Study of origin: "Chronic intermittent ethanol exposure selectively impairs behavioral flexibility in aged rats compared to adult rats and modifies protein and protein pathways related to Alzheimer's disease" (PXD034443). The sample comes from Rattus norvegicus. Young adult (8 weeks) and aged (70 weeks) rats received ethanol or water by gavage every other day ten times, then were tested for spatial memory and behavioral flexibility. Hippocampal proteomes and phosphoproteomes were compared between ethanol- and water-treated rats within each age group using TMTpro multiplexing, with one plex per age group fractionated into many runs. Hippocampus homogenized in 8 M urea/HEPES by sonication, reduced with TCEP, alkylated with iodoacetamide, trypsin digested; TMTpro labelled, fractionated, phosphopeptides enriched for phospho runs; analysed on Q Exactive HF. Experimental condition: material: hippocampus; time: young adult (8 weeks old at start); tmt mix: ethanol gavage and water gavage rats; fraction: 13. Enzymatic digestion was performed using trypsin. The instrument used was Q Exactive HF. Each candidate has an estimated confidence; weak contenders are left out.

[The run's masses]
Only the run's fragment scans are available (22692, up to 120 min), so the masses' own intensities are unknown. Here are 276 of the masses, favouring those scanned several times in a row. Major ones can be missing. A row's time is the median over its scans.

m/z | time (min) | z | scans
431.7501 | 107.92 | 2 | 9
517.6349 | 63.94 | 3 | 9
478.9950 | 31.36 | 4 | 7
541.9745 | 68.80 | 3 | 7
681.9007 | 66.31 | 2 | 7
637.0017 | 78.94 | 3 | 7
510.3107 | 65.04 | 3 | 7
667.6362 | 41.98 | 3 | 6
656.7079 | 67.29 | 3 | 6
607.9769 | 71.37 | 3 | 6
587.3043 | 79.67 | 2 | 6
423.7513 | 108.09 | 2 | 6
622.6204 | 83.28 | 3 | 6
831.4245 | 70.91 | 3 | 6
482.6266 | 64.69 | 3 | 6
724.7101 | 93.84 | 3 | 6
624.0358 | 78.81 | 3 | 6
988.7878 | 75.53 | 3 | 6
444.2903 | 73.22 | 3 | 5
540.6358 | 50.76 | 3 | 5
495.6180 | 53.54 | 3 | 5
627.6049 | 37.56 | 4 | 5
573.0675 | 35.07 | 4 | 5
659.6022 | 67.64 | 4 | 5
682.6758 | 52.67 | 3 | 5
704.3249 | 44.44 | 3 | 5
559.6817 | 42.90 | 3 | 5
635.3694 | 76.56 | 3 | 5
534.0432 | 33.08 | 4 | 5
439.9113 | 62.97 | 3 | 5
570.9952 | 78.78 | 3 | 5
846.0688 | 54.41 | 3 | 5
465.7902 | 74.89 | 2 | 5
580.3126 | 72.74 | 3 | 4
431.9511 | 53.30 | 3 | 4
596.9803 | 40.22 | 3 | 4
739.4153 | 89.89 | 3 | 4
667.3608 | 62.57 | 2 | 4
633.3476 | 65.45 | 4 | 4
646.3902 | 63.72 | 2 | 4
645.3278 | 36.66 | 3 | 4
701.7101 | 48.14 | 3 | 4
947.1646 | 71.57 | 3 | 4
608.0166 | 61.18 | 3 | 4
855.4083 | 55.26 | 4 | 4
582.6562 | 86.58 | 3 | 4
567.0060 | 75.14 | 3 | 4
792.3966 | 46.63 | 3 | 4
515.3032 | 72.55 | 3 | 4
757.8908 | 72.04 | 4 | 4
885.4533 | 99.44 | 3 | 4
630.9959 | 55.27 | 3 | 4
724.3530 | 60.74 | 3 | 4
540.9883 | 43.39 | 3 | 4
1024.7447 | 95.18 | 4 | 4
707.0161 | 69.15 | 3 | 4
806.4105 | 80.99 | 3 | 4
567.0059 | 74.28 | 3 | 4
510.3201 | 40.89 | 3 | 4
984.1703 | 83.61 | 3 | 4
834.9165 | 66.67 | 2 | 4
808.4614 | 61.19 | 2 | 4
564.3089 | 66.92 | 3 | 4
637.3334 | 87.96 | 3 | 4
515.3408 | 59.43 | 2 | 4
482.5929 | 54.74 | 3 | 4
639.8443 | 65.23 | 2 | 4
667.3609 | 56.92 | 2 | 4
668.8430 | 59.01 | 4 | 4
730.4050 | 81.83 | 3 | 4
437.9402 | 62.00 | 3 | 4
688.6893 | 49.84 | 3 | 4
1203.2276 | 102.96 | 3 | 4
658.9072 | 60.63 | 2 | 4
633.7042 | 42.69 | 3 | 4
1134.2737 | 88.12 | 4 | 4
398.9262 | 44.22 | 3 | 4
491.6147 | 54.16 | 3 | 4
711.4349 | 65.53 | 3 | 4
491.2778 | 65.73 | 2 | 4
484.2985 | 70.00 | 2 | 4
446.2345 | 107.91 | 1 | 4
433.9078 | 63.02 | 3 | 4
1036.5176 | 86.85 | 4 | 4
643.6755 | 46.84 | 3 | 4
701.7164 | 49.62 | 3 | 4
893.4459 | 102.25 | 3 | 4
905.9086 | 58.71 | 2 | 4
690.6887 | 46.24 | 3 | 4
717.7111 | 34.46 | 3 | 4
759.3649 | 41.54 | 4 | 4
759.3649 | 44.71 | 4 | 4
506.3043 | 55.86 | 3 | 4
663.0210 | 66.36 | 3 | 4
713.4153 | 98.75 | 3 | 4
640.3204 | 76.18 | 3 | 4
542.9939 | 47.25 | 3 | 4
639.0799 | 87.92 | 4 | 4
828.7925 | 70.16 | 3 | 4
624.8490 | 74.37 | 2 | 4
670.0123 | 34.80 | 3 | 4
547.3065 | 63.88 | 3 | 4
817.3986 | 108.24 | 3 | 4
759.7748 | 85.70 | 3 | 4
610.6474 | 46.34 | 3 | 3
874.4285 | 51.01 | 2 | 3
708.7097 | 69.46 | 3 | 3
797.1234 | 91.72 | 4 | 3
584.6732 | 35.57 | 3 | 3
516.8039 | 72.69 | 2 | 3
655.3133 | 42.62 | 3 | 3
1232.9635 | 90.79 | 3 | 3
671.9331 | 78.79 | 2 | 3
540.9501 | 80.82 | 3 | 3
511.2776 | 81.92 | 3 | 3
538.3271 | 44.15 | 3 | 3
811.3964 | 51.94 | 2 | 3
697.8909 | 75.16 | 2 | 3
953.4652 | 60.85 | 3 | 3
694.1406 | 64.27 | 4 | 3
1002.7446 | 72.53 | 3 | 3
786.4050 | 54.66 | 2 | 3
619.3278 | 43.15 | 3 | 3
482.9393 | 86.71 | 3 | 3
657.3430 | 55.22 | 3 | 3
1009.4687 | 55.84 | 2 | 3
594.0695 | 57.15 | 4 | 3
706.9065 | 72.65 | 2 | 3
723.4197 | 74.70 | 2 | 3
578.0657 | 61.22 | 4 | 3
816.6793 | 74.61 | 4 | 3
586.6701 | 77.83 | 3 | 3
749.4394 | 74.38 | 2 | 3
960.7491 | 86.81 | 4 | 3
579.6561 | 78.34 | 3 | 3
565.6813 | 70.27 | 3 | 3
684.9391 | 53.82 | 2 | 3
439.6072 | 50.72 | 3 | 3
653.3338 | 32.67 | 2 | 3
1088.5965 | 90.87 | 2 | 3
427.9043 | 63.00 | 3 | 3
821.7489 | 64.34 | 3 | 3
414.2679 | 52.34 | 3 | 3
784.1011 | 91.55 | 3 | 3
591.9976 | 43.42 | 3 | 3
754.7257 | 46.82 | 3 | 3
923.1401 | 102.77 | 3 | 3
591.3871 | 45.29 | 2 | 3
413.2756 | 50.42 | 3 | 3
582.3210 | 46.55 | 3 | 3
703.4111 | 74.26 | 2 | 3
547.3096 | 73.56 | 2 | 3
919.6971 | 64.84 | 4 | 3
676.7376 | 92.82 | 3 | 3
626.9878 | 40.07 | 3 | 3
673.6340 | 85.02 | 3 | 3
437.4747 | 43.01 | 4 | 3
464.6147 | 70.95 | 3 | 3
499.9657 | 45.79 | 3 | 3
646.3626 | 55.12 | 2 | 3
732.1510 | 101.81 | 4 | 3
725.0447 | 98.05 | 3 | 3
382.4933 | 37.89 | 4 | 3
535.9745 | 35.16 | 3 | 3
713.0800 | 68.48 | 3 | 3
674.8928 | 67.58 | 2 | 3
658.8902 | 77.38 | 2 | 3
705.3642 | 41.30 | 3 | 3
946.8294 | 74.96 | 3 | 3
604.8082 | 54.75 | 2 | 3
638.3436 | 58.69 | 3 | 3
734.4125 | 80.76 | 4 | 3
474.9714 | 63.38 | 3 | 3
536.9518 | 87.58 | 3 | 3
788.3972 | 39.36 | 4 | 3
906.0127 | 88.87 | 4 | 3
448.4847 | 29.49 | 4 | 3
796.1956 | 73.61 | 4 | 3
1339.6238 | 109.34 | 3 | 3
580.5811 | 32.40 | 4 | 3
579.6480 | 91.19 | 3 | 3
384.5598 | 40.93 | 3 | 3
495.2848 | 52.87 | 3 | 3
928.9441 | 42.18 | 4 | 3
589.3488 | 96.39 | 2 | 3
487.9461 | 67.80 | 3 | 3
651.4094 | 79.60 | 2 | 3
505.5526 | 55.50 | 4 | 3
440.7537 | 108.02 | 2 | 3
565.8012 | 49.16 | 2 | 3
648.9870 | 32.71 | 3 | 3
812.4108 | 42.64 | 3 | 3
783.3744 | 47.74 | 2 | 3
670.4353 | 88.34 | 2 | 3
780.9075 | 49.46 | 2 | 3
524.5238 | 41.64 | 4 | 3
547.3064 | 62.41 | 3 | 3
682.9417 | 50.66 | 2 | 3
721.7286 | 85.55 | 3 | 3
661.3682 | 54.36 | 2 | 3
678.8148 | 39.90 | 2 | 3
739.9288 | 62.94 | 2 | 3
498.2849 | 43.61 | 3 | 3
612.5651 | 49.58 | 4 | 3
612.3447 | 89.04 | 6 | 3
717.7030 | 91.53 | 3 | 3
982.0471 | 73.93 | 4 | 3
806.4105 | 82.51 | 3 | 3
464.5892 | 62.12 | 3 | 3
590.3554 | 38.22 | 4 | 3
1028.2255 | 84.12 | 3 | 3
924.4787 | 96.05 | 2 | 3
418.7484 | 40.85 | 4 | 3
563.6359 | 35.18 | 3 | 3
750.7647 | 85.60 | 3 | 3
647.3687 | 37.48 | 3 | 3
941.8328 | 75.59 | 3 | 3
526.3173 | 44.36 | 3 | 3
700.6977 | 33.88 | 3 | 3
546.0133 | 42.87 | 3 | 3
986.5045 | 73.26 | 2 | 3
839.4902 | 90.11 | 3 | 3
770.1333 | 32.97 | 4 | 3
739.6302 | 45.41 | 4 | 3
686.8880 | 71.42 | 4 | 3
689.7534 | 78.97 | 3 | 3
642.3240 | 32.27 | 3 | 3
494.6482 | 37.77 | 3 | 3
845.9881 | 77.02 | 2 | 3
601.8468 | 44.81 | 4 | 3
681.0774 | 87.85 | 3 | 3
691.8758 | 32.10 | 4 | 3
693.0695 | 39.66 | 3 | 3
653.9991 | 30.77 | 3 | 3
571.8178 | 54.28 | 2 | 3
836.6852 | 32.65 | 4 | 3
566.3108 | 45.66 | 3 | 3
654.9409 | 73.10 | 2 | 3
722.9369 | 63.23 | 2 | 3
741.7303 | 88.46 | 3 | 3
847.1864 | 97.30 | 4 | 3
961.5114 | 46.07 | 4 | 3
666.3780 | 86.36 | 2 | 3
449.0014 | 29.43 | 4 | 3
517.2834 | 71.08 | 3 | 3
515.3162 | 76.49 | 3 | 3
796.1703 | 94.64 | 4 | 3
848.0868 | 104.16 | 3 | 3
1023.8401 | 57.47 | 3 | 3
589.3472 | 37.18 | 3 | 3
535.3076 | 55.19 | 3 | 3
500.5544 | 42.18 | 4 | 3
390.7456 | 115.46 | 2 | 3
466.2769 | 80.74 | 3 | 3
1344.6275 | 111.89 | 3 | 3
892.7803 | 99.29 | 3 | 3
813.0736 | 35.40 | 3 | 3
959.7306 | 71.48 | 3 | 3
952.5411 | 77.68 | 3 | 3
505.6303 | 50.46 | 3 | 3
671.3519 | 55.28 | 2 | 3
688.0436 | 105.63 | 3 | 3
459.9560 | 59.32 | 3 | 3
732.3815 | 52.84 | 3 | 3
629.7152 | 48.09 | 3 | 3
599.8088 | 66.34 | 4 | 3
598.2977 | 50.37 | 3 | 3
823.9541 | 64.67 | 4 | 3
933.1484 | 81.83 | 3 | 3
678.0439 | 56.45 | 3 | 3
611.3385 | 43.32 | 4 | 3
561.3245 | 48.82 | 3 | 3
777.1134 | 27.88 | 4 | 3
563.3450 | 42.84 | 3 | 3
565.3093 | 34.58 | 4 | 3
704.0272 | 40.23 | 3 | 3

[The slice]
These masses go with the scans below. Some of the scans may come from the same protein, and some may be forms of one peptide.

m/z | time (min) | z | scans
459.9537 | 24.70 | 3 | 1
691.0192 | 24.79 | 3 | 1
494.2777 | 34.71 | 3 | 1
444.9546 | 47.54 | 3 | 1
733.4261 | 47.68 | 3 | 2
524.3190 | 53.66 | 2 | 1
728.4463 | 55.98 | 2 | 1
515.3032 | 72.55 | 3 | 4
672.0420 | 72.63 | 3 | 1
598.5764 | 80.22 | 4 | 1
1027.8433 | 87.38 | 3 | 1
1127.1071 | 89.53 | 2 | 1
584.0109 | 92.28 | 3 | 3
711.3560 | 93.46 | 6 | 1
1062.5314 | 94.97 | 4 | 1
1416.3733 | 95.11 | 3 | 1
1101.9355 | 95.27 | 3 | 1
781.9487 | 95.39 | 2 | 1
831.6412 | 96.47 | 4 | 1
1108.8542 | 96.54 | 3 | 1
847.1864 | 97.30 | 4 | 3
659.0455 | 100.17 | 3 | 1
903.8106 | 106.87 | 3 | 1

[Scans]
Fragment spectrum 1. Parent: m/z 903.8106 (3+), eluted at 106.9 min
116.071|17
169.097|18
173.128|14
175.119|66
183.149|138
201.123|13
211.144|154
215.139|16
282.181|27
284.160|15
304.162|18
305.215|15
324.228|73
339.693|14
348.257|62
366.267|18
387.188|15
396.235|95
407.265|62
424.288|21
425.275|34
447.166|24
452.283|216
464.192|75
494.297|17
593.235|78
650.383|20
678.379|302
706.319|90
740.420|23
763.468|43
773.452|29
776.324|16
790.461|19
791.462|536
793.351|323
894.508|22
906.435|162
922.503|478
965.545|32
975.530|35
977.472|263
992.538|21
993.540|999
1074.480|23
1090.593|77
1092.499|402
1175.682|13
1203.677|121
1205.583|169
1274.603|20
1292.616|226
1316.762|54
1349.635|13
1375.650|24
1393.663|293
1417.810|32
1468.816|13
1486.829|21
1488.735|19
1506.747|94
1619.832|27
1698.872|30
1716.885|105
Identified fragments: b6 = 993.540, b4 = 791.462, b5 = 922.503, y9 = 1092.499, y6 = 793.351, b3 = 678.379, y12 = 1393.663, y8 = 977.472, y11 = 1292.616, b1 = 452.283, y10 = 1205.583, y7 = 906.435, internal-PL = 211.144, internal-PL-CO = 183.149, b8 = 1203.677, y15 = 1716.885, y13 = 1506.747, y5 = 706.319, y4 = 593.235, b7 = 1090.593, y3 = 464.192, internal-PLL = 324.228, y1 = 175.119, b9 = 1316.762, a4 = 763.468, b6-H2O = 975.530, internal-PLLT = 425.275, a6 = 965.545, b10 = 1417.810, y15-H2O = 1698.872, b4-H2O = 773.452, internal-APL = 282.181, y14 = 1619.832, y12-H2O = 1375.650, y3-NH3 = 447.166, y9-H2O = 1074.480, a5 = 894.508, b11-H2O = 1486.829, a1 = 424.288, a3 = 650.383, y11-H2O = 1274.603, y13-H2O = 1488.735, internal-AP = 169.097, y2 = 304.162, y6-NH3 = 776.324, internal-LT = 215.139, internal-SIDA = 387.188, tag ion = 305.215, internal-SI-CO = 173.128, a8 = 1175.682, internal-SI = 201.123
Proposed sequence: [TMTpro]-FPEIMAPLLTSIDAISLEC[Carbamidomethyl]ER, probability 99%

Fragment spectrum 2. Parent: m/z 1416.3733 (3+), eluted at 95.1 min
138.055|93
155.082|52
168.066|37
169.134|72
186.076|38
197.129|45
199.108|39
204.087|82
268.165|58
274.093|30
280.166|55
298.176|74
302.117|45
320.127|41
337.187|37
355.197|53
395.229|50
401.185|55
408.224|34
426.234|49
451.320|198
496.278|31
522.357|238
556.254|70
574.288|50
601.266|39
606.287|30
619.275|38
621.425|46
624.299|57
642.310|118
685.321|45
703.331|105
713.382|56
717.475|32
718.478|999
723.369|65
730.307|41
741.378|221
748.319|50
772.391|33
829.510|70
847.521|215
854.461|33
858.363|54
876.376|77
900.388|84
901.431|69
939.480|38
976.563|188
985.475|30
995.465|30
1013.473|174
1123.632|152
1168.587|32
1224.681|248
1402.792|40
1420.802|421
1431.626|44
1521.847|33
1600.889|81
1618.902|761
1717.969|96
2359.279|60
Identified fragments: y4 = 718.478, y12 = 1618.902, y10 = 1420.802, y8 = 1224.681, y2 = 522.357, y5 = 847.521, y1 = 451.320, y6 = 976.563, y7 = 1123.632, internal-PVTFEE = 703.331, y13 = 1717.969, y12-H2O = 1600.889, b8 = 876.376, internal-VPT = 298.176, internal-VP-CO = 169.134, y5-H2O = 829.510, internal-PAGC[Carbamidomethyl]GL = 556.254, y20 = 2359.279, internal-LPG = 268.165, b4-H2O = 401.185, internal-VPT-H2O = 280.166, b8-H2O = 858.363, internal-PGLS = 355.197, internal-PG = 155.082, b7 = 748.319, internal-PVTFE = 574.288, internal-VPTP = 395.229, internal-PGLSA = 426.234, y3 = 621.425, b3-H2O = 302.117, internal-VP = 197.129, b14 = 1431.626, b3 = 320.127, b7-H2O = 730.307, y10-H2O = 1402.792, b6-H2O = 601.266, internal-PT = 199.108, b6 = 619.275, y11 = 1521.847, internal-PTPVT = 496.278
Proposed sequence: SMTVAEEQPAGC[Carbamidomethyl]GLSAGELPGLSASEVPTPVTFEEPVAK[TMTpro], probability 90%

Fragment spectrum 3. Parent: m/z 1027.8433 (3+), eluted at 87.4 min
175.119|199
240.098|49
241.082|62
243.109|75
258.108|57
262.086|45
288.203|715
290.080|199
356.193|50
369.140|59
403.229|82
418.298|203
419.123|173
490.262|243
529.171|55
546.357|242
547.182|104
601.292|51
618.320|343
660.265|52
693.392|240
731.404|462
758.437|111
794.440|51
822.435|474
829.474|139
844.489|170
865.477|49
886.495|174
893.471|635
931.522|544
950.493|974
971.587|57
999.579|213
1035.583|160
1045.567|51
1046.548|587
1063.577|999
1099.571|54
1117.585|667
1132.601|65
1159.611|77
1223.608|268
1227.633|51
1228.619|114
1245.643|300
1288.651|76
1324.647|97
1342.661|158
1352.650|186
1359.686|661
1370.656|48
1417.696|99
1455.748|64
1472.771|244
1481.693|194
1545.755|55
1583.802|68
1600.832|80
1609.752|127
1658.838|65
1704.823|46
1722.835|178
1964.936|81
Identified fragments: b7 = 1063.577, b6 = 950.493, y2 = 288.203, y10 = 1117.585, y12 = 1359.686, b5 = 893.471, y9 = 1046.548, y8 = 931.522, b4 = 822.435, y6 = 731.404, y5 = 618.320, y11 = 1245.643, b8 = 1223.608, y13 = 1472.771, y4 = 490.262, b2 = 546.357, b3 = 693.392, b7-CH4SO = 999.579, b1 = 418.298, internal-C[Carbamidomethyl]E = 290.080, y1 = 175.119, b10 = 1481.693, b9 = 1352.650, b12 = 1722.835, b6-CH4SO = 886.495, internal-C[Carbamidomethyl]EE = 419.123, y7 = 844.489, a7 = 1035.583, y12-NH3 = 1342.661, b5-CH4SO = 829.474, b11 = 1609.752, y11-NH3 = 1228.619, b4-CH4SO = 758.437, internal-C[Carbamidomethyl]EEQ = 547.182, b10-CH4SO = 1417.696, a9 = 1324.647, y3 = 403.229, b14 = 1964.936, y14 = 1600.832, b8-CH4SO = 1159.611, b9-CH4SO = 1288.651, internal-NQ = 243.109, y14-NH3 = 1583.802, b12-CH4SO = 1658.838, y13-NH3 = 1455.748, internal-EQ = 258.108, b11-CH4SO = 1545.755, y10-H2O = 1099.571, a4 = 794.440, y5-NH3 = 601.292, b7-H2O = 1045.567, y11-H2O = 1227.633, internal-QLN = 356.193, a5 = 865.477, internal-EQ-H2O = 240.098, b12-H2O = 1704.823, internal-C[Carbamidomethyl]E-CO = 262.086
Proposed sequence: [TMTpro]-LQM[Oxidation]EAGLC[Carbamidomethyl]EEQLNQADSLLQSDIR, probability 99%

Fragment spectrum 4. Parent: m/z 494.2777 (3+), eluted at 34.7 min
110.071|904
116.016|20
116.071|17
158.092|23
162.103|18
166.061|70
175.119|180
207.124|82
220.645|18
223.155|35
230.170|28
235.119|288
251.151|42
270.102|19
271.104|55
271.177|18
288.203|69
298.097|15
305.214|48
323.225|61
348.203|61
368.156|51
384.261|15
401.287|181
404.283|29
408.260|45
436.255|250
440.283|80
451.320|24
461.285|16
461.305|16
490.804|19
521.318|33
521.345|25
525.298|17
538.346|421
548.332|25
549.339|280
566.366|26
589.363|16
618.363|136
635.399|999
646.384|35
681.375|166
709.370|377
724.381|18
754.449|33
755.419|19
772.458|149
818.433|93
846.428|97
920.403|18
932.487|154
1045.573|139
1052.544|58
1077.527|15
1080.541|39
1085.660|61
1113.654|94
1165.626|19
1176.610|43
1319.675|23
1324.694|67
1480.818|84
Identified fragments: y5 = 635.399, H immonium = 110.071, y4 = 538.346, b3 = 709.370, internal-HP = 235.119, b2 = 549.339, b1 = 436.255, y3 = 401.287, y1 = 175.119, a3 = 681.375, y7 = 932.487, y6 = 772.458, y8 = 1045.573, b4 = 846.428, a4 = 818.433, p = 1480.818, internal-HP-CO = 207.124, y2 = 288.203, internal-PHI = 348.203, a6 = 1052.544, tag ion = 305.214, a1 = 408.260, internal-HI = 251.151, b6 = 1080.541, internal-HI-CO = 223.155, y4-NH3 = 521.318, a2 = 521.345, y1-NH3 = 158.092, internal-C[Carbamidomethyl]H-CO = 270.102, y2-NH3 = 271.177, internal-PHII = 461.285, internal-C[Carbamidomethyl]H = 298.097, y3-NH3 = 384.261
Proposed sequence: [TMTpro]-MLC[Carbamidomethyl]HPHIIR, probability 99%

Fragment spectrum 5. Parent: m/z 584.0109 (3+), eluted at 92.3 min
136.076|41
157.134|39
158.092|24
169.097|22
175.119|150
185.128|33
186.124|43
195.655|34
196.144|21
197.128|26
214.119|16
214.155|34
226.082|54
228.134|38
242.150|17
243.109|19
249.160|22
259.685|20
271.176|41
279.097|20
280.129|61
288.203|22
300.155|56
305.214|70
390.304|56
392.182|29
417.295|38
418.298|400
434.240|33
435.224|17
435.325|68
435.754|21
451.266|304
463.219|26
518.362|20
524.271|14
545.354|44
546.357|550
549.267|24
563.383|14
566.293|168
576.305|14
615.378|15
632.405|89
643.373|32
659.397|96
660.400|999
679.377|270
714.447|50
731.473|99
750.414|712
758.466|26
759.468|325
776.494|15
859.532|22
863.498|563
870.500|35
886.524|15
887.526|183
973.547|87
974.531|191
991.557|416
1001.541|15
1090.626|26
Identified fragments: b3 = 660.400, y6 = 750.414, y7 = 863.498, b2 = 546.357, y8 = 991.557, b1 = 418.298, b4 = 759.468, y3 = 451.266, y5 = 679.377, y8-NH3 = 974.531, b5 = 887.526, y4 = 566.293, y1 = 175.119, a4 = 731.473, a3 = 632.405, y8-H2O = 973.547, tag ion = 305.214, internal-ALD = 300.155, a1 = 390.304, internal-NV-CO = 186.124, Y immonium = 136.076, y2-NH3 = 271.176, internal-IA-CO = 157.134, internal-VQ = 228.134, b5-NH3 = 870.500, internal-QI-CO = 214.155, internal-IA = 185.128, y3-NH3 = 434.240, b3-NH3 = 643.373, internal-LDY = 392.182, internal-ALDY = 463.219, y9 = 1090.626, y1-NH3 = 158.092, y4-NH3 = 549.267, y2 = 288.203, a5 = 859.532, internal-DY = 279.097, a2 = 518.362, internal-QN = 243.109, internal-QI = 242.150, internal-NV = 214.119
Proposed sequence: [TMTpro]-LQNVQIALDYLR, probability 99%

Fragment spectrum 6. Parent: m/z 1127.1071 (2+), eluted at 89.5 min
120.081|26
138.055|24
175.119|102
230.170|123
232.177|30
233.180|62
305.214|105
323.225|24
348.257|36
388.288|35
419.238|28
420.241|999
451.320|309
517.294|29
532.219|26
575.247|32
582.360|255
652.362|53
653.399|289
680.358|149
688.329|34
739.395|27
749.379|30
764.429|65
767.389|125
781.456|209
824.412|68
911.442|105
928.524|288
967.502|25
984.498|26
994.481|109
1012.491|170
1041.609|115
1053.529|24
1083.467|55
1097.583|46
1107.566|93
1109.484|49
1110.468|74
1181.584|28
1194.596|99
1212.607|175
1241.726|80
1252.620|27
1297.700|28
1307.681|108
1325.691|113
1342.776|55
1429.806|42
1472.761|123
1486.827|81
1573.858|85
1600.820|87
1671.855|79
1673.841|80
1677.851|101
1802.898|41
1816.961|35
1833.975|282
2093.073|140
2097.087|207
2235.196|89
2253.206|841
Identified fragments: b1 = 420.241, p = 2253.206, y1 = 451.320, y3 = 653.399, y5 = 928.524, y14 = 1833.975, y2 = 582.360, y4 = 781.456, b9 = 1212.607, b7 = 1012.491, b3 = 680.358, b4 = 767.389, b11 = 1472.761, y6 = 1041.609, b10 = 1325.691, b7-H2O = 994.481, b10-H2O = 1307.681, tag ion = 305.214, b6 = 911.442, b9-H2O = 1194.596, b8-H2O = 1107.566, b12 = 1600.820, y12 = 1573.858, y11 = 1486.827, y8 = 1241.726, b13 = 1671.855, b5 = 824.412, y4-NH3 = 764.429, y9 = 1342.776, a3 = 652.362, y10 = 1429.806, b14 = 1802.898, y14-NH3 = 1816.961, b4-H2O = 749.379, b2 = 517.294, a10 = 1297.700, a4 = 739.395, F immonium = 120.081, a7 = 984.498
Proposed sequence: [TMTpro]-DPYSGSTISLFQAMK[TMTpro], probability 99%

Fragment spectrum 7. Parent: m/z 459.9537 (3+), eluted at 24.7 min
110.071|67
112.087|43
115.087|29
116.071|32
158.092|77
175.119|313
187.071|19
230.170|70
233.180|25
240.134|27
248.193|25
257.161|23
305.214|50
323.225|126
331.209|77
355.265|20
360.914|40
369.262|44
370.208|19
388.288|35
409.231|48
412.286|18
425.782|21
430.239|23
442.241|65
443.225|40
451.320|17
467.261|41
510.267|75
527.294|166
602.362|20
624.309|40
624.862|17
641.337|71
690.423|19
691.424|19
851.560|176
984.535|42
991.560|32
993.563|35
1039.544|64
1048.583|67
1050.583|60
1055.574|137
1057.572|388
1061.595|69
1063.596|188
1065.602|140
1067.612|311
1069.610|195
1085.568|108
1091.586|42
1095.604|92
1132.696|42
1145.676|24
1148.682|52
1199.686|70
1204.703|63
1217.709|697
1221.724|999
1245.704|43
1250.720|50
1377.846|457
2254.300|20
Identified fragments: p = 1377.846, y1 = 175.119, b2 = 851.560, y5 = 527.294, y1-NH3 = 158.092, y5-NH3 = 510.267, y6 = 641.337, tag ion = 305.214, b1^2 = 369.262, R-NH3 immonium = 112.087, b5 = 1132.696, y6-NH3 = 624.309, y4 = 430.239
Proposed sequence: [TMTpro]-K[TMTpro]NPPSAR, probability 99%

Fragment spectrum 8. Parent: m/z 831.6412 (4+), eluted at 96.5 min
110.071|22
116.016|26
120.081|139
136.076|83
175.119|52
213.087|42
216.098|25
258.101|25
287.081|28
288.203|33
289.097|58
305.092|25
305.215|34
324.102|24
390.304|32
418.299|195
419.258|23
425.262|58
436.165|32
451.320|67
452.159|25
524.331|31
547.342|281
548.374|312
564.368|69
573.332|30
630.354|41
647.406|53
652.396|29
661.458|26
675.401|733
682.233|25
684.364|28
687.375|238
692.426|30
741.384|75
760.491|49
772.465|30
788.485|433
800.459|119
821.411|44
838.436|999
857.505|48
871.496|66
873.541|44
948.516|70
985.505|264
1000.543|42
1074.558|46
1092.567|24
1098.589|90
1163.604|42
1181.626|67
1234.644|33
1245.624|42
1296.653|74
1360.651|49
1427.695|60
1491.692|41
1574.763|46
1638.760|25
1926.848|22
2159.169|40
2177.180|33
Identified fragments: y7 = 838.436, b3 = 675.401, b4 = 788.485, b2 = 547.342, y8 = 985.505, b1 = 418.299, F immonium = 120.081, y9 = 1098.589, Y immonium = 136.076, y6 = 741.384, y11-CH4SO = 1296.653, b5 = 948.516, y10-CH4SO = 1181.626, y12-CH4SO = 1427.695, y3 = 425.262, internal-C[Carbamidomethyl]Q = 289.097, a3 = 647.406, y1 = 175.119, a4 = 760.491, y11 = 1360.651, b7-H2O = 1074.558, y13-CH4SO = 1574.763, y7-NH3 = 821.411, b8 = 1163.604, y10 = 1245.624, y12 = 1491.692, tag ion = 305.215, b9 = 1234.644, y2 = 288.203, internal-C[Carbamidomethyl]QF = 436.165, a1 = 390.304, y4 = 524.331, internal-C[Carbamidomethyl]SG-H2O = 287.081, y5 = 684.364, internal-SGA = 216.098, y13 = 1638.760, internal-YC[Carbamidomethyl]Q = 452.159, internal-C[Carbamidomethyl]SG = 305.092, b7 = 1092.567, internal-YC[Carbamidomethyl] = 324.102, H immonium = 110.071, y15 = 1926.848
Proposed sequence: [TMTpro]-IEQLC[Carbamidomethyl]SGAAYC[Carbamidomethyl]QFMDM[Oxidation]LFPGC[Carbamidomethyl]VHLR, probability 99%

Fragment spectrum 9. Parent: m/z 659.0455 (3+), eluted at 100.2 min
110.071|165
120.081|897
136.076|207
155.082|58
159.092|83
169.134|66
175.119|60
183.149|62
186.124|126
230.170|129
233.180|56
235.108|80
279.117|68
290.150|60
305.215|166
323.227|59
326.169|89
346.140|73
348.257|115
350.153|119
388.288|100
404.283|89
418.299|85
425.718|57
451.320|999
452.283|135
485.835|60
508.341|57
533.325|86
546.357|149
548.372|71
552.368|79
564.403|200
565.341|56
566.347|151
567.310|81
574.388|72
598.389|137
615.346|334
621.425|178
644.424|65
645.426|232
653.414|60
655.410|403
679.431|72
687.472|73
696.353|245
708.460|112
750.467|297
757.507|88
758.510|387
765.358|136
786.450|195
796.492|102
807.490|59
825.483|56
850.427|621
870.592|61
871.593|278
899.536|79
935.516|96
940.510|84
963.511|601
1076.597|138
Identified fragments: y1 = 451.320, F immonium = 120.081, b5 = 850.427, b6 = 963.511, y3 = 655.410, b3 = 696.353, y4 = 786.450, tag ion = 305.215, b7 = 1076.597, y2 = 598.389, b1 = 452.283, a6 = 935.516, b2 = 567.310, y5 = 899.536, internal-PG = 155.082
Proposed sequence: [TMTpro]-FDEPGLILMGFK[TMTpro], probability 99%

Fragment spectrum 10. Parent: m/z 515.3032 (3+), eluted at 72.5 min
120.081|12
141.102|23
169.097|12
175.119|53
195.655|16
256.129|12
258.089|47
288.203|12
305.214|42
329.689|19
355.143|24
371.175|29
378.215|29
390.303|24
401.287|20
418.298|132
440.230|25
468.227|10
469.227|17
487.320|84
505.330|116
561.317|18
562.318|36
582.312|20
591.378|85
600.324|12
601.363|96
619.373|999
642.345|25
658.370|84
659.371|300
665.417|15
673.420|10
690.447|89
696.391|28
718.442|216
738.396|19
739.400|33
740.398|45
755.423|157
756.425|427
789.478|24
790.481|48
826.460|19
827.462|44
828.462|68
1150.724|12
Identified fragments: b3 = 619.373, b4 = 718.442, y6 = 755.423, b1 = 418.298, b2 = 505.330, b3-H2O = 601.363, a4 = 690.447, a3 = 591.378, y5 = 658.370, b2-H2O = 487.320, y1 = 175.119, internal-PC[Carbamidomethyl] = 258.089, tag ion = 305.214, y6^2 = 378.215, internal-PC[Carbamidomethyl]I = 371.175, a1 = 390.303, b5 = 789.478, internal-PPC[Carbamidomethyl] = 355.143, internal-AP-CO = 141.102, y3 = 401.287, y7 = 826.460, y6-NH3 = 738.396, y5^2 = 329.689, y4 = 561.317, y2 = 288.203, internal-AP = 169.097, internal-PPC[Carbamidomethyl]I = 468.227
Proposed sequence: [TMTpro]-LSNVAPPC[Carbamidomethyl]ILR, probability 99%

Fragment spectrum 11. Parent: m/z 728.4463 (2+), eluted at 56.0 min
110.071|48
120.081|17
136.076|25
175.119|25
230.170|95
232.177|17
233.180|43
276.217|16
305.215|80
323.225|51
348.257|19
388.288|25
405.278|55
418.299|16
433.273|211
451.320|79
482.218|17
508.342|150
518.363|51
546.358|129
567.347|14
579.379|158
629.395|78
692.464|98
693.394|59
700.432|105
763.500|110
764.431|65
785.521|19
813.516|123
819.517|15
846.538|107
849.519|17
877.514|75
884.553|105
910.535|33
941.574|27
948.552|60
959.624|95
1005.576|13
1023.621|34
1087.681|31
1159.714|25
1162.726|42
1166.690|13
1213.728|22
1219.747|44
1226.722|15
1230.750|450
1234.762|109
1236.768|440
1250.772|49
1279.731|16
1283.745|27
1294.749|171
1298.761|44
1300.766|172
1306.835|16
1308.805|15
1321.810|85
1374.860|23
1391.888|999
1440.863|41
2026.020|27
Identified fragments: b1 = 433.273, y3 = 579.379, y2 = 508.342, b2 = 546.358, b5-CH4SO = 813.516, y5 = 763.500, y6-CH4SO = 846.538, b6-CH4SO = 884.553, b4-CH4SO = 700.432, y4 = 692.464, y7-CH4SO = 959.624, tag ion = 305.215, y1 = 451.320, b3-CH4SO = 629.395, b5 = 877.514, b4 = 764.431, b6 = 948.552, b3 = 693.394, a1 = 405.278, a2 = 518.363, y7 = 1023.621, y6 = 910.535, b7-CH4SO = 941.574, a5 = 849.519, b7 = 1005.576
Proposed sequence: [TMTpro]-QLM[Oxidation]ALAGK[TMTpro], probability 99%

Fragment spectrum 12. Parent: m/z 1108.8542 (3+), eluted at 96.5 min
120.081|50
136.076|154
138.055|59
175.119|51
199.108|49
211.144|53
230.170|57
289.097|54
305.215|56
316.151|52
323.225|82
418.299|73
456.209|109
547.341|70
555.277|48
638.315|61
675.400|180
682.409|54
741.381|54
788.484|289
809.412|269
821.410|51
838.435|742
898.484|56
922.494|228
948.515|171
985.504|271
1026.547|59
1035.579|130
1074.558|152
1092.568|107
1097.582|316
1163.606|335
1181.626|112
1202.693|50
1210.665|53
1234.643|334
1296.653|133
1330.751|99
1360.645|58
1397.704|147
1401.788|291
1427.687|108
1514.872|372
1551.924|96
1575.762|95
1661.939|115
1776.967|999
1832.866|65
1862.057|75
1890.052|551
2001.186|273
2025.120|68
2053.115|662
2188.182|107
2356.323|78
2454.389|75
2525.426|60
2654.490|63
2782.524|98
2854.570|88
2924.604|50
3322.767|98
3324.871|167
Identified fragments: y7 = 838.435, b8 = 1163.606, b9 = 1234.643, b4 = 788.484, y8 = 985.504, b3 = 675.400, b5 = 948.515, Y immonium = 136.076, b7-H2O = 1074.558, b10 = 1397.704, y11-CH4SO = 1296.653, y10-CH4SO = 1181.626, y12-CH4SO = 1427.687, b7 = 1092.568, b1 = 418.299, b2 = 547.341, b13 = 1832.866, y11 = 1360.645, tag ion = 305.215, y6 = 741.381, y1 = 175.119, y7-NH3 = 821.410, F immonium = 120.081
Proposed sequence: [TMTpro]-IEQLC[Carbamidomethyl]SGAAYC[Carbamidomethyl]QFMDM[Oxidation]LFPGC[Carbamidomethyl]VHLR with an M+1 precursor, probability 95%; [TMTpro]-IEQLC[Carbamidomethyl]SGAAYC[Carbamidomethyl]QFM[Oxidation]DMLFPGC[Carbamidomethyl]VHLR with an M+1 precursor, probability 5%
Too few site-determining ions to place the modification firmly.

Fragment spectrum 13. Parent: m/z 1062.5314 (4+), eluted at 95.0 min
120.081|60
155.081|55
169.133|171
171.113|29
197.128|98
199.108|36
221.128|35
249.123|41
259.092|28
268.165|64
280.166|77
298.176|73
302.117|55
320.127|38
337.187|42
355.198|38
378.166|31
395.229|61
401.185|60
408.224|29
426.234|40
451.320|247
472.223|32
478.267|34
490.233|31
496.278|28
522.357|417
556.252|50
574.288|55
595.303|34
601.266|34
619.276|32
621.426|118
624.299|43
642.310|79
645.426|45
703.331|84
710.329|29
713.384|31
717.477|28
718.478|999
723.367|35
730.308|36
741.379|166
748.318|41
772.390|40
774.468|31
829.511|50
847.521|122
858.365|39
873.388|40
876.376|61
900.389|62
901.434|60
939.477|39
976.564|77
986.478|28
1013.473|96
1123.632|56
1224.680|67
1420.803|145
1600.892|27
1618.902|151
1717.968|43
Same neutral mass as scan 2, in a different charge state and at about the same time. Recurring here: scan 2's y4, y5, y6, y7, y8, y10, y12 and y13.
Identified fragments: y4 = 718.478, y2 = 522.357, y1 = 451.320, internal-VP-CO = 169.133, y12 = 1618.902, y10 = 1420.803, y5 = 847.521, y3 = 621.426, internal-VP = 197.128, internal-PVTFEE = 703.331, internal-VPT-H2O = 280.166, y6 = 976.564, internal-VPT = 298.176, y8 = 1224.680, internal-LPG = 268.165, b8 = 876.376, internal-VPTP = 395.229, b4-H2O = 401.185, F immonium = 120.081, y7 = 1123.632, b3-H2O = 302.117, internal-PG = 155.081, internal-PVTFE = 574.288, internal-PAGC[Carbamidomethyl]GL = 556.252, y5-H2O = 829.511, y13 = 1717.968, internal-TF = 249.123, b7 = 748.318, internal-PGLSA = 426.234, b8-H2O = 858.365, internal-PGLS = 355.198, b3 = 320.127, b7-H2O = 730.308, internal-PT = 199.108, internal-TF-CO = 221.128, b6-H2O = 601.266, b6 = 619.276, b5-H2O = 472.223, b5 = 490.233, internal-TFE = 378.166, internal-VA = 171.113, internal-PTPVT = 496.278, internal-EE = 259.092, y12-H2O = 1600.892
Proposed sequence: SMTVAEEQPAGC[Carbamidomethyl]GLSAGELPGLSASEVPTPVTFEEPVAK[TMTpro], probability 90%

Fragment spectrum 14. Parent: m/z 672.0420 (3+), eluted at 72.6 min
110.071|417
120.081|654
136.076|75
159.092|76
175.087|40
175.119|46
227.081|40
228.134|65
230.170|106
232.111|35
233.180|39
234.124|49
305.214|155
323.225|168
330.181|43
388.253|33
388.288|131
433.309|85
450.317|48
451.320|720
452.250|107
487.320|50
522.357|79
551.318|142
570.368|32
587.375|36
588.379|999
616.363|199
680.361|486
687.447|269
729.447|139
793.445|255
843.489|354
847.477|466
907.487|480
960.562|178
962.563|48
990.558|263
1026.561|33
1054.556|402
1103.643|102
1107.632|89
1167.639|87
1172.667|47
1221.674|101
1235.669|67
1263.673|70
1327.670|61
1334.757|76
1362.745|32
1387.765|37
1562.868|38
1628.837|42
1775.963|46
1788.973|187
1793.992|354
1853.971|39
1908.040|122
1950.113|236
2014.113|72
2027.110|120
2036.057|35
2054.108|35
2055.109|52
Identified fragments: y2 = 588.379, y1 = 451.320, F immonium = 120.081, b3 = 680.361, b5 = 907.487, y4 = 847.477, H immonium = 110.071, b6 = 1054.556, b5-CH4SO = 843.489, y3 = 687.447, b6-CH4SO = 990.558, b4 = 793.445, b3-CH4SO = 616.363, y5 = 960.562, tag ion = 305.214, b2 = 551.318, b4-CH4SO = 729.447, b1 = 452.250, b7-CH4SO = 1103.643, y7 = 1221.674, y6 = 1107.632, b7 = 1167.639, y1-H2O = 433.309, y8 = 1334.757, p = 2014.113, b8-CH4SO = 1263.673, internal-IN = 228.134, b8 = 1327.670, b2-CH4SO = 487.320, y10 = 1562.868, a6 = 1026.561, b9-CH4SO = 1362.745, y2-H2O = 570.368
Proposed sequence: [TMTpro]-M[Oxidation]VEINFLC[Carbamidomethyl]VHK[TMTpro], probability 99%

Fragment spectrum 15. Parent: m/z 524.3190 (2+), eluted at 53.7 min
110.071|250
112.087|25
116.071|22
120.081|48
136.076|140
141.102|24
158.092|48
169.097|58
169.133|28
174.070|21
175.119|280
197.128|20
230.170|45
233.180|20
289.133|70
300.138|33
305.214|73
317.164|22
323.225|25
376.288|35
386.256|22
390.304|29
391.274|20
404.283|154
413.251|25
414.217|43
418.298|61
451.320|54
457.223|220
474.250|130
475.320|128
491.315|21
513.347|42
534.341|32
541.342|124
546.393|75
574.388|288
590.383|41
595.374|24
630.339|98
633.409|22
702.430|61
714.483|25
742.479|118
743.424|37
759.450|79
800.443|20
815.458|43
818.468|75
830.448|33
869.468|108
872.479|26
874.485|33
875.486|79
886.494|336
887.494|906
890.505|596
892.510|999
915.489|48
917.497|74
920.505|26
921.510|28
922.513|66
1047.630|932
Identified fragments: p = 1047.630, b3 = 574.388, y1 = 175.119, y4-NH3 = 457.223, y4 = 474.250, b2 = 475.320, b5 = 742.479, y6 = 630.339, a3 = 546.393, tag ion = 305.214, y2-NH3 = 289.133, b1 = 418.298, y1-NH3 = 158.092, internal-PAM = 300.138, a1 = 390.304, R-NH3 immonium = 112.087, a5 = 714.483
Proposed sequence: [TMTpro]-LGVPAMR, probability 98%

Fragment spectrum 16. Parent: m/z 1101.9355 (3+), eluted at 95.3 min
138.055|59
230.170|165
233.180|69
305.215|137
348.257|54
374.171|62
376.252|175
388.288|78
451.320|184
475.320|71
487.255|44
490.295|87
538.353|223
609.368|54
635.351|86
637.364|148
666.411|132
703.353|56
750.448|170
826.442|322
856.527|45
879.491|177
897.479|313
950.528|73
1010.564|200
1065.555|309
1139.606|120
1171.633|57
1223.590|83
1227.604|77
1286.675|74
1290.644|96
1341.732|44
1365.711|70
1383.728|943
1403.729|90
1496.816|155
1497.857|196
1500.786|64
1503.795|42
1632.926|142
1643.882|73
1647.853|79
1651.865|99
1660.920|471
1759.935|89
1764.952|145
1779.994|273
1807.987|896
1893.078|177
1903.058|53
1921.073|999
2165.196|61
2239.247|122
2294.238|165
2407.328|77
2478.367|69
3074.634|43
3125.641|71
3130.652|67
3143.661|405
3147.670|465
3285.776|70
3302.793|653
Identified fragments: b11 = 1921.073, y9 = 1383.728, b10 = 1807.987, b9 = 1660.920, y4 = 826.442, y5 = 897.479, b7 = 1065.555, a10 = 1779.994, y2 = 538.353, y6 = 1010.564, b8 = 1497.857, y1 = 451.320, b5 = 879.491, a11 = 1893.078, b1 = 376.252, b4 = 750.448, b14 = 2294.238, y10 = 1496.816, b3 = 637.364, a9 = 1632.926, tag ion = 305.215, y3 = 666.411, y13 = 2239.247, y7 = 1139.606, b2 = 490.295, b15 = 2407.328, y8 = 1286.675, y11 = 1643.882, b6 = 950.528, y9-H2O = 1365.711, b16 = 2478.367, internal-PFE = 374.171, b13 = 2165.196, a3 = 609.368, a1 = 348.257, b11-H2O = 1903.058, internal-K[TMTpro]YFL = 856.527, internal-LPFE = 487.255
Proposed sequence: [TMTpro]-ANFIEADK[TMTpro]YFLPFELAC[Carbamidomethyl]QSK[TMTpro], probability 99%

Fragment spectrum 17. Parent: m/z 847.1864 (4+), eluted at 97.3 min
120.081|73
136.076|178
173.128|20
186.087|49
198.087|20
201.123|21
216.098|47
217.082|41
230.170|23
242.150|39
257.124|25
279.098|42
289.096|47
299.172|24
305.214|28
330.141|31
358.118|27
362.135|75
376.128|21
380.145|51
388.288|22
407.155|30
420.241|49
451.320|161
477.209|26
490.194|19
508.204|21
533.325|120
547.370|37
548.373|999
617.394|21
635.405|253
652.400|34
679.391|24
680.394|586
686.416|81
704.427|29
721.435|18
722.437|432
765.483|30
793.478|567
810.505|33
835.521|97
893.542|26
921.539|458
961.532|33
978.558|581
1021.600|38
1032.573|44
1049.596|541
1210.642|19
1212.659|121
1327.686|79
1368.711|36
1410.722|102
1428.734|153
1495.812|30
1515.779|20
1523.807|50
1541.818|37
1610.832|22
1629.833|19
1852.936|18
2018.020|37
Identified fragments: y2 = 548.373, b3 = 680.394, b6 = 978.558, b4 = 793.478, b7 = 1049.596, b5 = 921.539, y4 = 722.437, y3 = 635.405, Y immonium = 136.076, y1 = 451.320, b10 = 1428.734, b8 = 1212.659, b2 = 533.325, b10-H2O = 1410.722, y5 = 835.521, b9 = 1327.686, internal-YDT-H2O = 362.135, F immonium = 120.081, internal-YDT = 380.145, b11-H2O = 1523.807, b1 = 420.241, internal-QG = 186.087, internal-C[Carbamidomethyl]Q = 289.096, internal-SQ = 216.098, b7-NH3 = 1032.573, internal-YD = 279.098, internal-DT = 217.082, internal-LQ = 242.150, a7 = 1021.600, b15 = 2018.020, b11 = 1541.818, y10 = 1368.711, a3 = 652.400, b6-NH3 = 961.532, internal-SQN = 330.141, a4 = 765.483, internal-GAYD = 407.155, y4-H2O = 704.427, tag ion = 305.214, internal-C[Carbamidomethyl]QS-H2O = 358.118, internal-SQNF = 477.209, a5 = 893.542, internal-QGA = 257.124, internal-LQG = 299.172, b12-H2O = 1610.832, internal-C[Carbamidomethyl]QS = 376.128, y3-H2O = 617.394, internal-IS = 201.123, y11 = 1515.779, internal-SQ-H2O = 198.087, internal-IS-CO = 173.128, y8 = 1210.642, y12 = 1629.833, b14-H2O = 1852.936
Proposed sequence: [TMTpro]-DLFLQGAYDTISQNFGTC[Carbamidomethyl]QSLSSPK[TMTpro], probability 99%

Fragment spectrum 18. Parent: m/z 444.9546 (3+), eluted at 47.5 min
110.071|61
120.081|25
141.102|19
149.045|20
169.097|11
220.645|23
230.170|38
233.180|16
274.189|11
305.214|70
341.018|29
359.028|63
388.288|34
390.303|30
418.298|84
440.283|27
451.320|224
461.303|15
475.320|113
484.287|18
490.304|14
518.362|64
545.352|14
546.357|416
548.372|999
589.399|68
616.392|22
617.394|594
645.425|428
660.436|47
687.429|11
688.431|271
Identified fragments: y2 = 548.372, b4 = 617.394, y3 = 645.425, b3 = 546.357, b5 = 688.431, y1 = 451.320, b2 = 475.320, b1 = 418.298, tag ion = 305.214, a4 = 589.399, a3 = 518.362, a5 = 660.436, a1 = 390.303, internal-AP-CO = 141.102, internal-AP = 169.097
Proposed sequence: [TMTpro]-LGAAAPPK[TMTpro], probability 99%

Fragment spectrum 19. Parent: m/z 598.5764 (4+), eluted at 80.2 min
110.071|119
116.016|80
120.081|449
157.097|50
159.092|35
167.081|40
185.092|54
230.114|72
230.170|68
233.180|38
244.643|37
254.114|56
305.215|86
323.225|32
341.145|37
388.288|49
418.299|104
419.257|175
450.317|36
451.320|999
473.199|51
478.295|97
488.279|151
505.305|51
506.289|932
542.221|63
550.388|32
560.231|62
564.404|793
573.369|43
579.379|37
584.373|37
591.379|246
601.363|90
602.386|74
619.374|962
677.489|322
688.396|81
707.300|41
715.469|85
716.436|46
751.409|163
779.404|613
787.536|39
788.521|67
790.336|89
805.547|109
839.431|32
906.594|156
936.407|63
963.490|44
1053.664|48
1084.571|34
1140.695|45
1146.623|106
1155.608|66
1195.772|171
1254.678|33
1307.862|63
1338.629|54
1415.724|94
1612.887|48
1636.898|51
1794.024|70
Identified fragments: y1 = 451.320, b3 = 619.374, b2 = 506.289, y2 = 564.404, b4 = 779.404, F immonium = 120.081, y3 = 677.489, a3 = 591.379, b1 = 419.257, a4 = 751.409, y5 = 906.594, b2-H2O = 488.279, y4 = 805.547, a2 = 478.295, b3-H2O = 601.363, tag ion = 305.215, internal-TQ = 230.114, y4-NH3 = 788.521, internal-PSSSNS = 560.231, internal-PS = 185.092, b10 = 1338.629, internal-PSSSN = 473.199, internal-PS-CO = 157.097, y6 = 1053.664, y12 = 1612.887, y7 = 1140.695, b6 = 963.490, internal-PS-H2O = 167.081, y4-H2O = 787.536
Proposed sequence: [TMTpro]-NSLC[Carbamidomethyl]PSSSNSFTQLLK[TMTpro], probability 99%

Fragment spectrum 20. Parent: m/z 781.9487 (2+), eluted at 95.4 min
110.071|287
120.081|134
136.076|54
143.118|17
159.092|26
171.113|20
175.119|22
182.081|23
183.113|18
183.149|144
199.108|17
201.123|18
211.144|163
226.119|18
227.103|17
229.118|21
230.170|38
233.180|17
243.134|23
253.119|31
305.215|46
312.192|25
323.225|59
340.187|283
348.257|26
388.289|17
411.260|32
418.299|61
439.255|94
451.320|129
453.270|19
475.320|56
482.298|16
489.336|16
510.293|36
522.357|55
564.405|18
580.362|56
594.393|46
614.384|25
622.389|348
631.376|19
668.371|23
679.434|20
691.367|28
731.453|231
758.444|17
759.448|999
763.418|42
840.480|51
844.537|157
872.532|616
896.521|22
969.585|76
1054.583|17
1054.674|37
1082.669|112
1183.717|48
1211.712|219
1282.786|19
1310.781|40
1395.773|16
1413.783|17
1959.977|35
Identified fragments: b4 = 759.448, b5 = 872.532, b3 = 622.389, H immonium = 110.071, internal-PLE = 340.187, a4 = 731.453, b8 = 1211.712, internal-LP = 211.144, a5 = 844.537, internal-LP-CO = 183.149, F immonium = 120.081, b7 = 1082.669, internal-PLEV = 439.255, b6 = 969.585, b1 = 418.299, b2 = 475.320, Y immonium = 136.076, a8 = 1183.717, a3 = 594.393, tag ion = 305.215, b9 = 1310.781, a7 = 1054.674, internal-PLEVA = 510.293, y2 = 253.119, y6 = 691.367, y1 = 182.081, internal-LE = 243.134, internal-EV = 229.118, internal-VA = 171.113, internal-LPLE = 453.270, a9 = 1282.786, internal-EV-CO = 201.123, internal-VA-CO = 143.118
Proposed sequence: [TMTpro]-LGFHLPLEVAY, probability 99%

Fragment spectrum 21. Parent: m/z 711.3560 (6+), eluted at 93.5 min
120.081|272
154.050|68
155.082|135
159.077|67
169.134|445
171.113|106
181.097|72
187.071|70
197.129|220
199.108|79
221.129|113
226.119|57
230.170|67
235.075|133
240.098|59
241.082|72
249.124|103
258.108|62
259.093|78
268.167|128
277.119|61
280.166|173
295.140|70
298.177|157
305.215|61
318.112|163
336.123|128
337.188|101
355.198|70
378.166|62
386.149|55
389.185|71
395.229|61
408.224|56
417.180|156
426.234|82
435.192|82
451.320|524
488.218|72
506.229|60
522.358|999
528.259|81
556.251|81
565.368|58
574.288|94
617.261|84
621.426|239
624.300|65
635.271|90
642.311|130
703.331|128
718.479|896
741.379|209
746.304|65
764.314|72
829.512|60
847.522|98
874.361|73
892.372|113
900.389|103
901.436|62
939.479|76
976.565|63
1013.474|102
Compared with scan 2, the neutral mass is about 15.99 Da heavier. Recurring here: that scan's y1, y2, y3, y4, y5 and y6. Shifted by that mass: that scan's b3 to 336.123, b6 to 635.271, b7 to 764.314, b8 to 892.372.
Identified fragments: y2 = 522.358, y4 = 718.479, y1 = 451.320, internal-VP-CO = 169.134, F immonium = 120.081, y3 = 621.426, internal-VP = 197.129, internal-VPT-H2O = 280.166, b3-H2O = 318.112, internal-VPT = 298.177, b4-H2O = 417.180, internal-PG = 155.082, b2 = 235.075, b3 = 336.123, internal-PVTFEE = 703.331, internal-LPG = 268.167, b8 = 892.372, internal-TF-CO = 221.129, internal-VA = 171.113, internal-TF = 249.124, y5 = 847.522, internal-PVTFE = 574.288, b6 = 635.271, b6-H2O = 617.261, internal-PGLSA = 426.234, b4 = 435.192, internal-PT = 199.108, internal-EE = 259.093, b8-H2O = 874.361, b7 = 764.314, internal-EE-H2O = 241.082, internal-PT-H2O = 181.097, b5-H2O = 488.218, internal-GE = 187.071, internal-PGLS = 355.198, internal-SA = 159.077, b7-H2O = 746.304, y6 = 976.565, internal-EQ = 258.108, internal-TFE = 378.166, internal-VPTP = 395.229, internal-FE = 277.119, tag ion = 305.215, y5-H2O = 829.512, b5 = 506.229, internal-EQ-H2O = 240.098, internal-QP = 226.119, internal-PAGC[Carbamidomethyl] = 386.149
Proposed sequence: SM[Oxidation]TVAEEQPAGC[Carbamidomethyl]GLSAGELPGLSASEVPTPVTFEEPVAK[TMTpro], probability 90%

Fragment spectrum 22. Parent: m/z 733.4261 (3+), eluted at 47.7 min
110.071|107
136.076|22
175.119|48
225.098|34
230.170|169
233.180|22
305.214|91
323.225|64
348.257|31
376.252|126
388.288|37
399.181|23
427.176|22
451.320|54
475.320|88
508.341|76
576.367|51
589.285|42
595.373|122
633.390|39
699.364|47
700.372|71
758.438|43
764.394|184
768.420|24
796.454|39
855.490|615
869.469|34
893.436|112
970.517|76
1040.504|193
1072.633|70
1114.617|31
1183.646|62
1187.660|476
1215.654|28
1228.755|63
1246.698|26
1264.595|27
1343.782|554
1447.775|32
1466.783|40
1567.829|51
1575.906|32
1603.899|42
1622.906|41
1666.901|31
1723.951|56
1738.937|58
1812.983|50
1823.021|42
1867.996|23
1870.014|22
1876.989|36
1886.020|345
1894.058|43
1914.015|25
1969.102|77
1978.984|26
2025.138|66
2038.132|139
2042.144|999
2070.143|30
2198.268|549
Identified fragments: y5 = 855.490, b7 = 1343.782, p = 2198.268, b1 = 376.252, y3 = 595.373, tag ion = 305.214, b2 = 475.320, y2 = 508.341, y6 = 970.517, b6 = 1228.755, y10 = 1723.951, y1 = 451.320, b3 = 576.367, y4 = 758.438, y11 = 1823.021, b9 = 1603.899, y9 = 1622.906, b4 = 633.390, b5 = 796.454, a9 = 1575.906, a1 = 348.257, internal-GYK[TMTpro]D = 768.420, Y immonium = 136.076
Proposed sequence: [TMTpro]-AVTGYK[TMTpro]DPYSGK[TMTpro], probability 99%

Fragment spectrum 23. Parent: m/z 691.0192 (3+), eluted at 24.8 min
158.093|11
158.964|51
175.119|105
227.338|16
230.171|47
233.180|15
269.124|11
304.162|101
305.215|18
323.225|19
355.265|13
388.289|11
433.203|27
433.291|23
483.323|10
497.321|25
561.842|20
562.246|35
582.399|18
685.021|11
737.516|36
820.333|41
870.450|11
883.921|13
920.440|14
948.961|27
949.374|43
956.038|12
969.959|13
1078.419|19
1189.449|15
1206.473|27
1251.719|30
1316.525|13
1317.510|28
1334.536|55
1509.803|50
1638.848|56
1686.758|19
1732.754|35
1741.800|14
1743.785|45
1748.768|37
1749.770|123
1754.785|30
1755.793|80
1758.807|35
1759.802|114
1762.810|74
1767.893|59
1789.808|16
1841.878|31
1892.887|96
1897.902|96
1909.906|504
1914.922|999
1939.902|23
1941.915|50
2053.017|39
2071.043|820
Identified fragments: p = 2071.043, y1 = 175.119, y2 = 304.162, b9 = 1767.893, b8 = 1638.848, y10 = 1334.536, b7 = 1509.803, y7 = 949.374, y6 = 820.333, b1 = 737.516, y4 = 562.246, b5 = 1251.719, y10-NH3 = 1317.510, y9 = 1206.473, y3 = 433.203, b10^2 = 948.961, b3^2 = 497.321, b2^2 = 433.291, b4^2 = 561.842, y8 = 1078.419, tag ion = 305.215, y9-NH3 = 1189.449, y10-H2O = 1316.525, p-H2O^3 = 685.021, y1-NH3 = 158.093
Proposed sequence: [TMTpro]-K[TMTpro]QQEEEEEEER, probability 99%

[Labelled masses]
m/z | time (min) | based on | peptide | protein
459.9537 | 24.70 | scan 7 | [TMTpro]-K[TMTpro]NPPSAR | Mapre3
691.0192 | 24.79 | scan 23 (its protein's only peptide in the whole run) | [TMTpro]-K[TMTpro]QQEEEEEEER | Chga (rests on one peptide)
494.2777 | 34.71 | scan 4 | [TMTpro]-MLC[Carbamidomethyl]HPHIIR | Sik3
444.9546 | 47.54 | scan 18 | [TMTpro]-LGAAAPPK[TMTpro] | Arfgef2
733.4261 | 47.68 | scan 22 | [TMTpro]-AVTGYK[TMTpro]DPYSGK[TMTpro] | Plec
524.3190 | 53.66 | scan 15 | [TMTpro]-LGVPAMR | Map4
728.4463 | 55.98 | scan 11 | [TMTpro]-QLM[Oxidation]ALAGK[TMTpro] | Map4
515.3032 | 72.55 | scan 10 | [TMTpro]-LSNVAPPC[Carbamidomethyl]ILR | Mapre3
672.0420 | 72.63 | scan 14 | [TMTpro]-M[Oxidation]VEINFLC[Carbamidomethyl]VHK[TMTpro] | Nmt1
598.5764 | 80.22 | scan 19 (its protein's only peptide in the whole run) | [TMTpro]-NSLC[Carbamidomethyl]PSSSNSFTQLLK[TMTpro] | 26 kDa cell surface protein TAPA-1 (A6HYA2) (rests on one peptide)
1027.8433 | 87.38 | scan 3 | [TMTpro]-LQM[Oxidation]EAGLC[Carbamidomethyl]EEQLNQADSLLQSDIR | a variant or close relative of Plec
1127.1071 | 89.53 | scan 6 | [TMTpro]-DPYSGSTISLFQAMK[TMTpro] | Plec
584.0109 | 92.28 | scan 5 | [TMTpro]-LQNVQIALDYLR | Plec
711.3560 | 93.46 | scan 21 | SM[Oxidation]TVAEEQPAGC[Carbamidomethyl]GLSAGELPGLSASEVPTPVTFEEPVAK[TMTpro] | Map4
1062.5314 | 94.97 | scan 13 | SMTVAEEQPAGC[Carbamidomethyl]GLSAGELPGLSASEVPTPVTFEEPVAK[TMTpro] | Map4
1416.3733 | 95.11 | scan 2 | SMTVAEEQPAGC[Carbamidomethyl]GLSAGELPGLSASEVPTPVTFEEPVAK[TMTpro] | Map4
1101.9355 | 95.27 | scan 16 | [TMTpro]-ANFIEADK[TMTpro]YFLPFELAC[Carbamidomethyl]QSK[TMTpro] | Arfgef2
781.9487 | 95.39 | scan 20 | [TMTpro]-LGFHLPLEVAY | Plec
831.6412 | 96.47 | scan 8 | [TMTpro]-IEQLC[Carbamidomethyl]SGAAYC[Carbamidomethyl]QFMDM[Oxidation]LFPGC[Carbamidomethyl]VHLR | Mapre3
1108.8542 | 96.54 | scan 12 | [TMTpro]-IEQLC[Carbamidomethyl]SGAAYC[Carbamidomethyl]QFMDM[Oxidation]LFPGC[Carbamidomethyl]VHLR with an M+1 precursor (site uncertain) | Mapre3
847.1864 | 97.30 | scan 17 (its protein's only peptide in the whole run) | [TMTpro]-DLFLQGAYDTISQNFGTC[Carbamidomethyl]QSLSSPK[TMTpro] | Dpp7 (rests on one peptide)
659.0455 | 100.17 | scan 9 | [TMTpro]-FDEPGLILMGFK[TMTpro] | G22p1
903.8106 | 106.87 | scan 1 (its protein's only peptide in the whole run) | [TMTpro]-FPEIMAPLLTSIDAISLEC[Carbamidomethyl]ER | Mvk (rests on one peptide)

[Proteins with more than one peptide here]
- Scans 2, 11, 13, 15 and 21: 3 peptides of Microtubule-associated protein (Map4, A0A8I5ZRQ1). These scans cover residues 350-356, 358-396 and 461-468 of its 904 residues.
- Scans 3, 5, 6, 20 and 22: 5 peptides of Plectin (Plec, P30427) or of its close relatives.
- Scans 7, 8, 10 and 12: 3 peptides of Microtubule-associated protein RP/EB family member 3 (Mapre3, Q5XIT1). These scans cover residues 35-59 and 175-192 of its 281 residues.
- Scans 16 and 18: 2 peptides of Brefeldin A-inhibited guanine nucleotide-exchange protein 2 (Arfgef2, Q7TSU1). These scans cover residues 52-79 of its 1791 residues.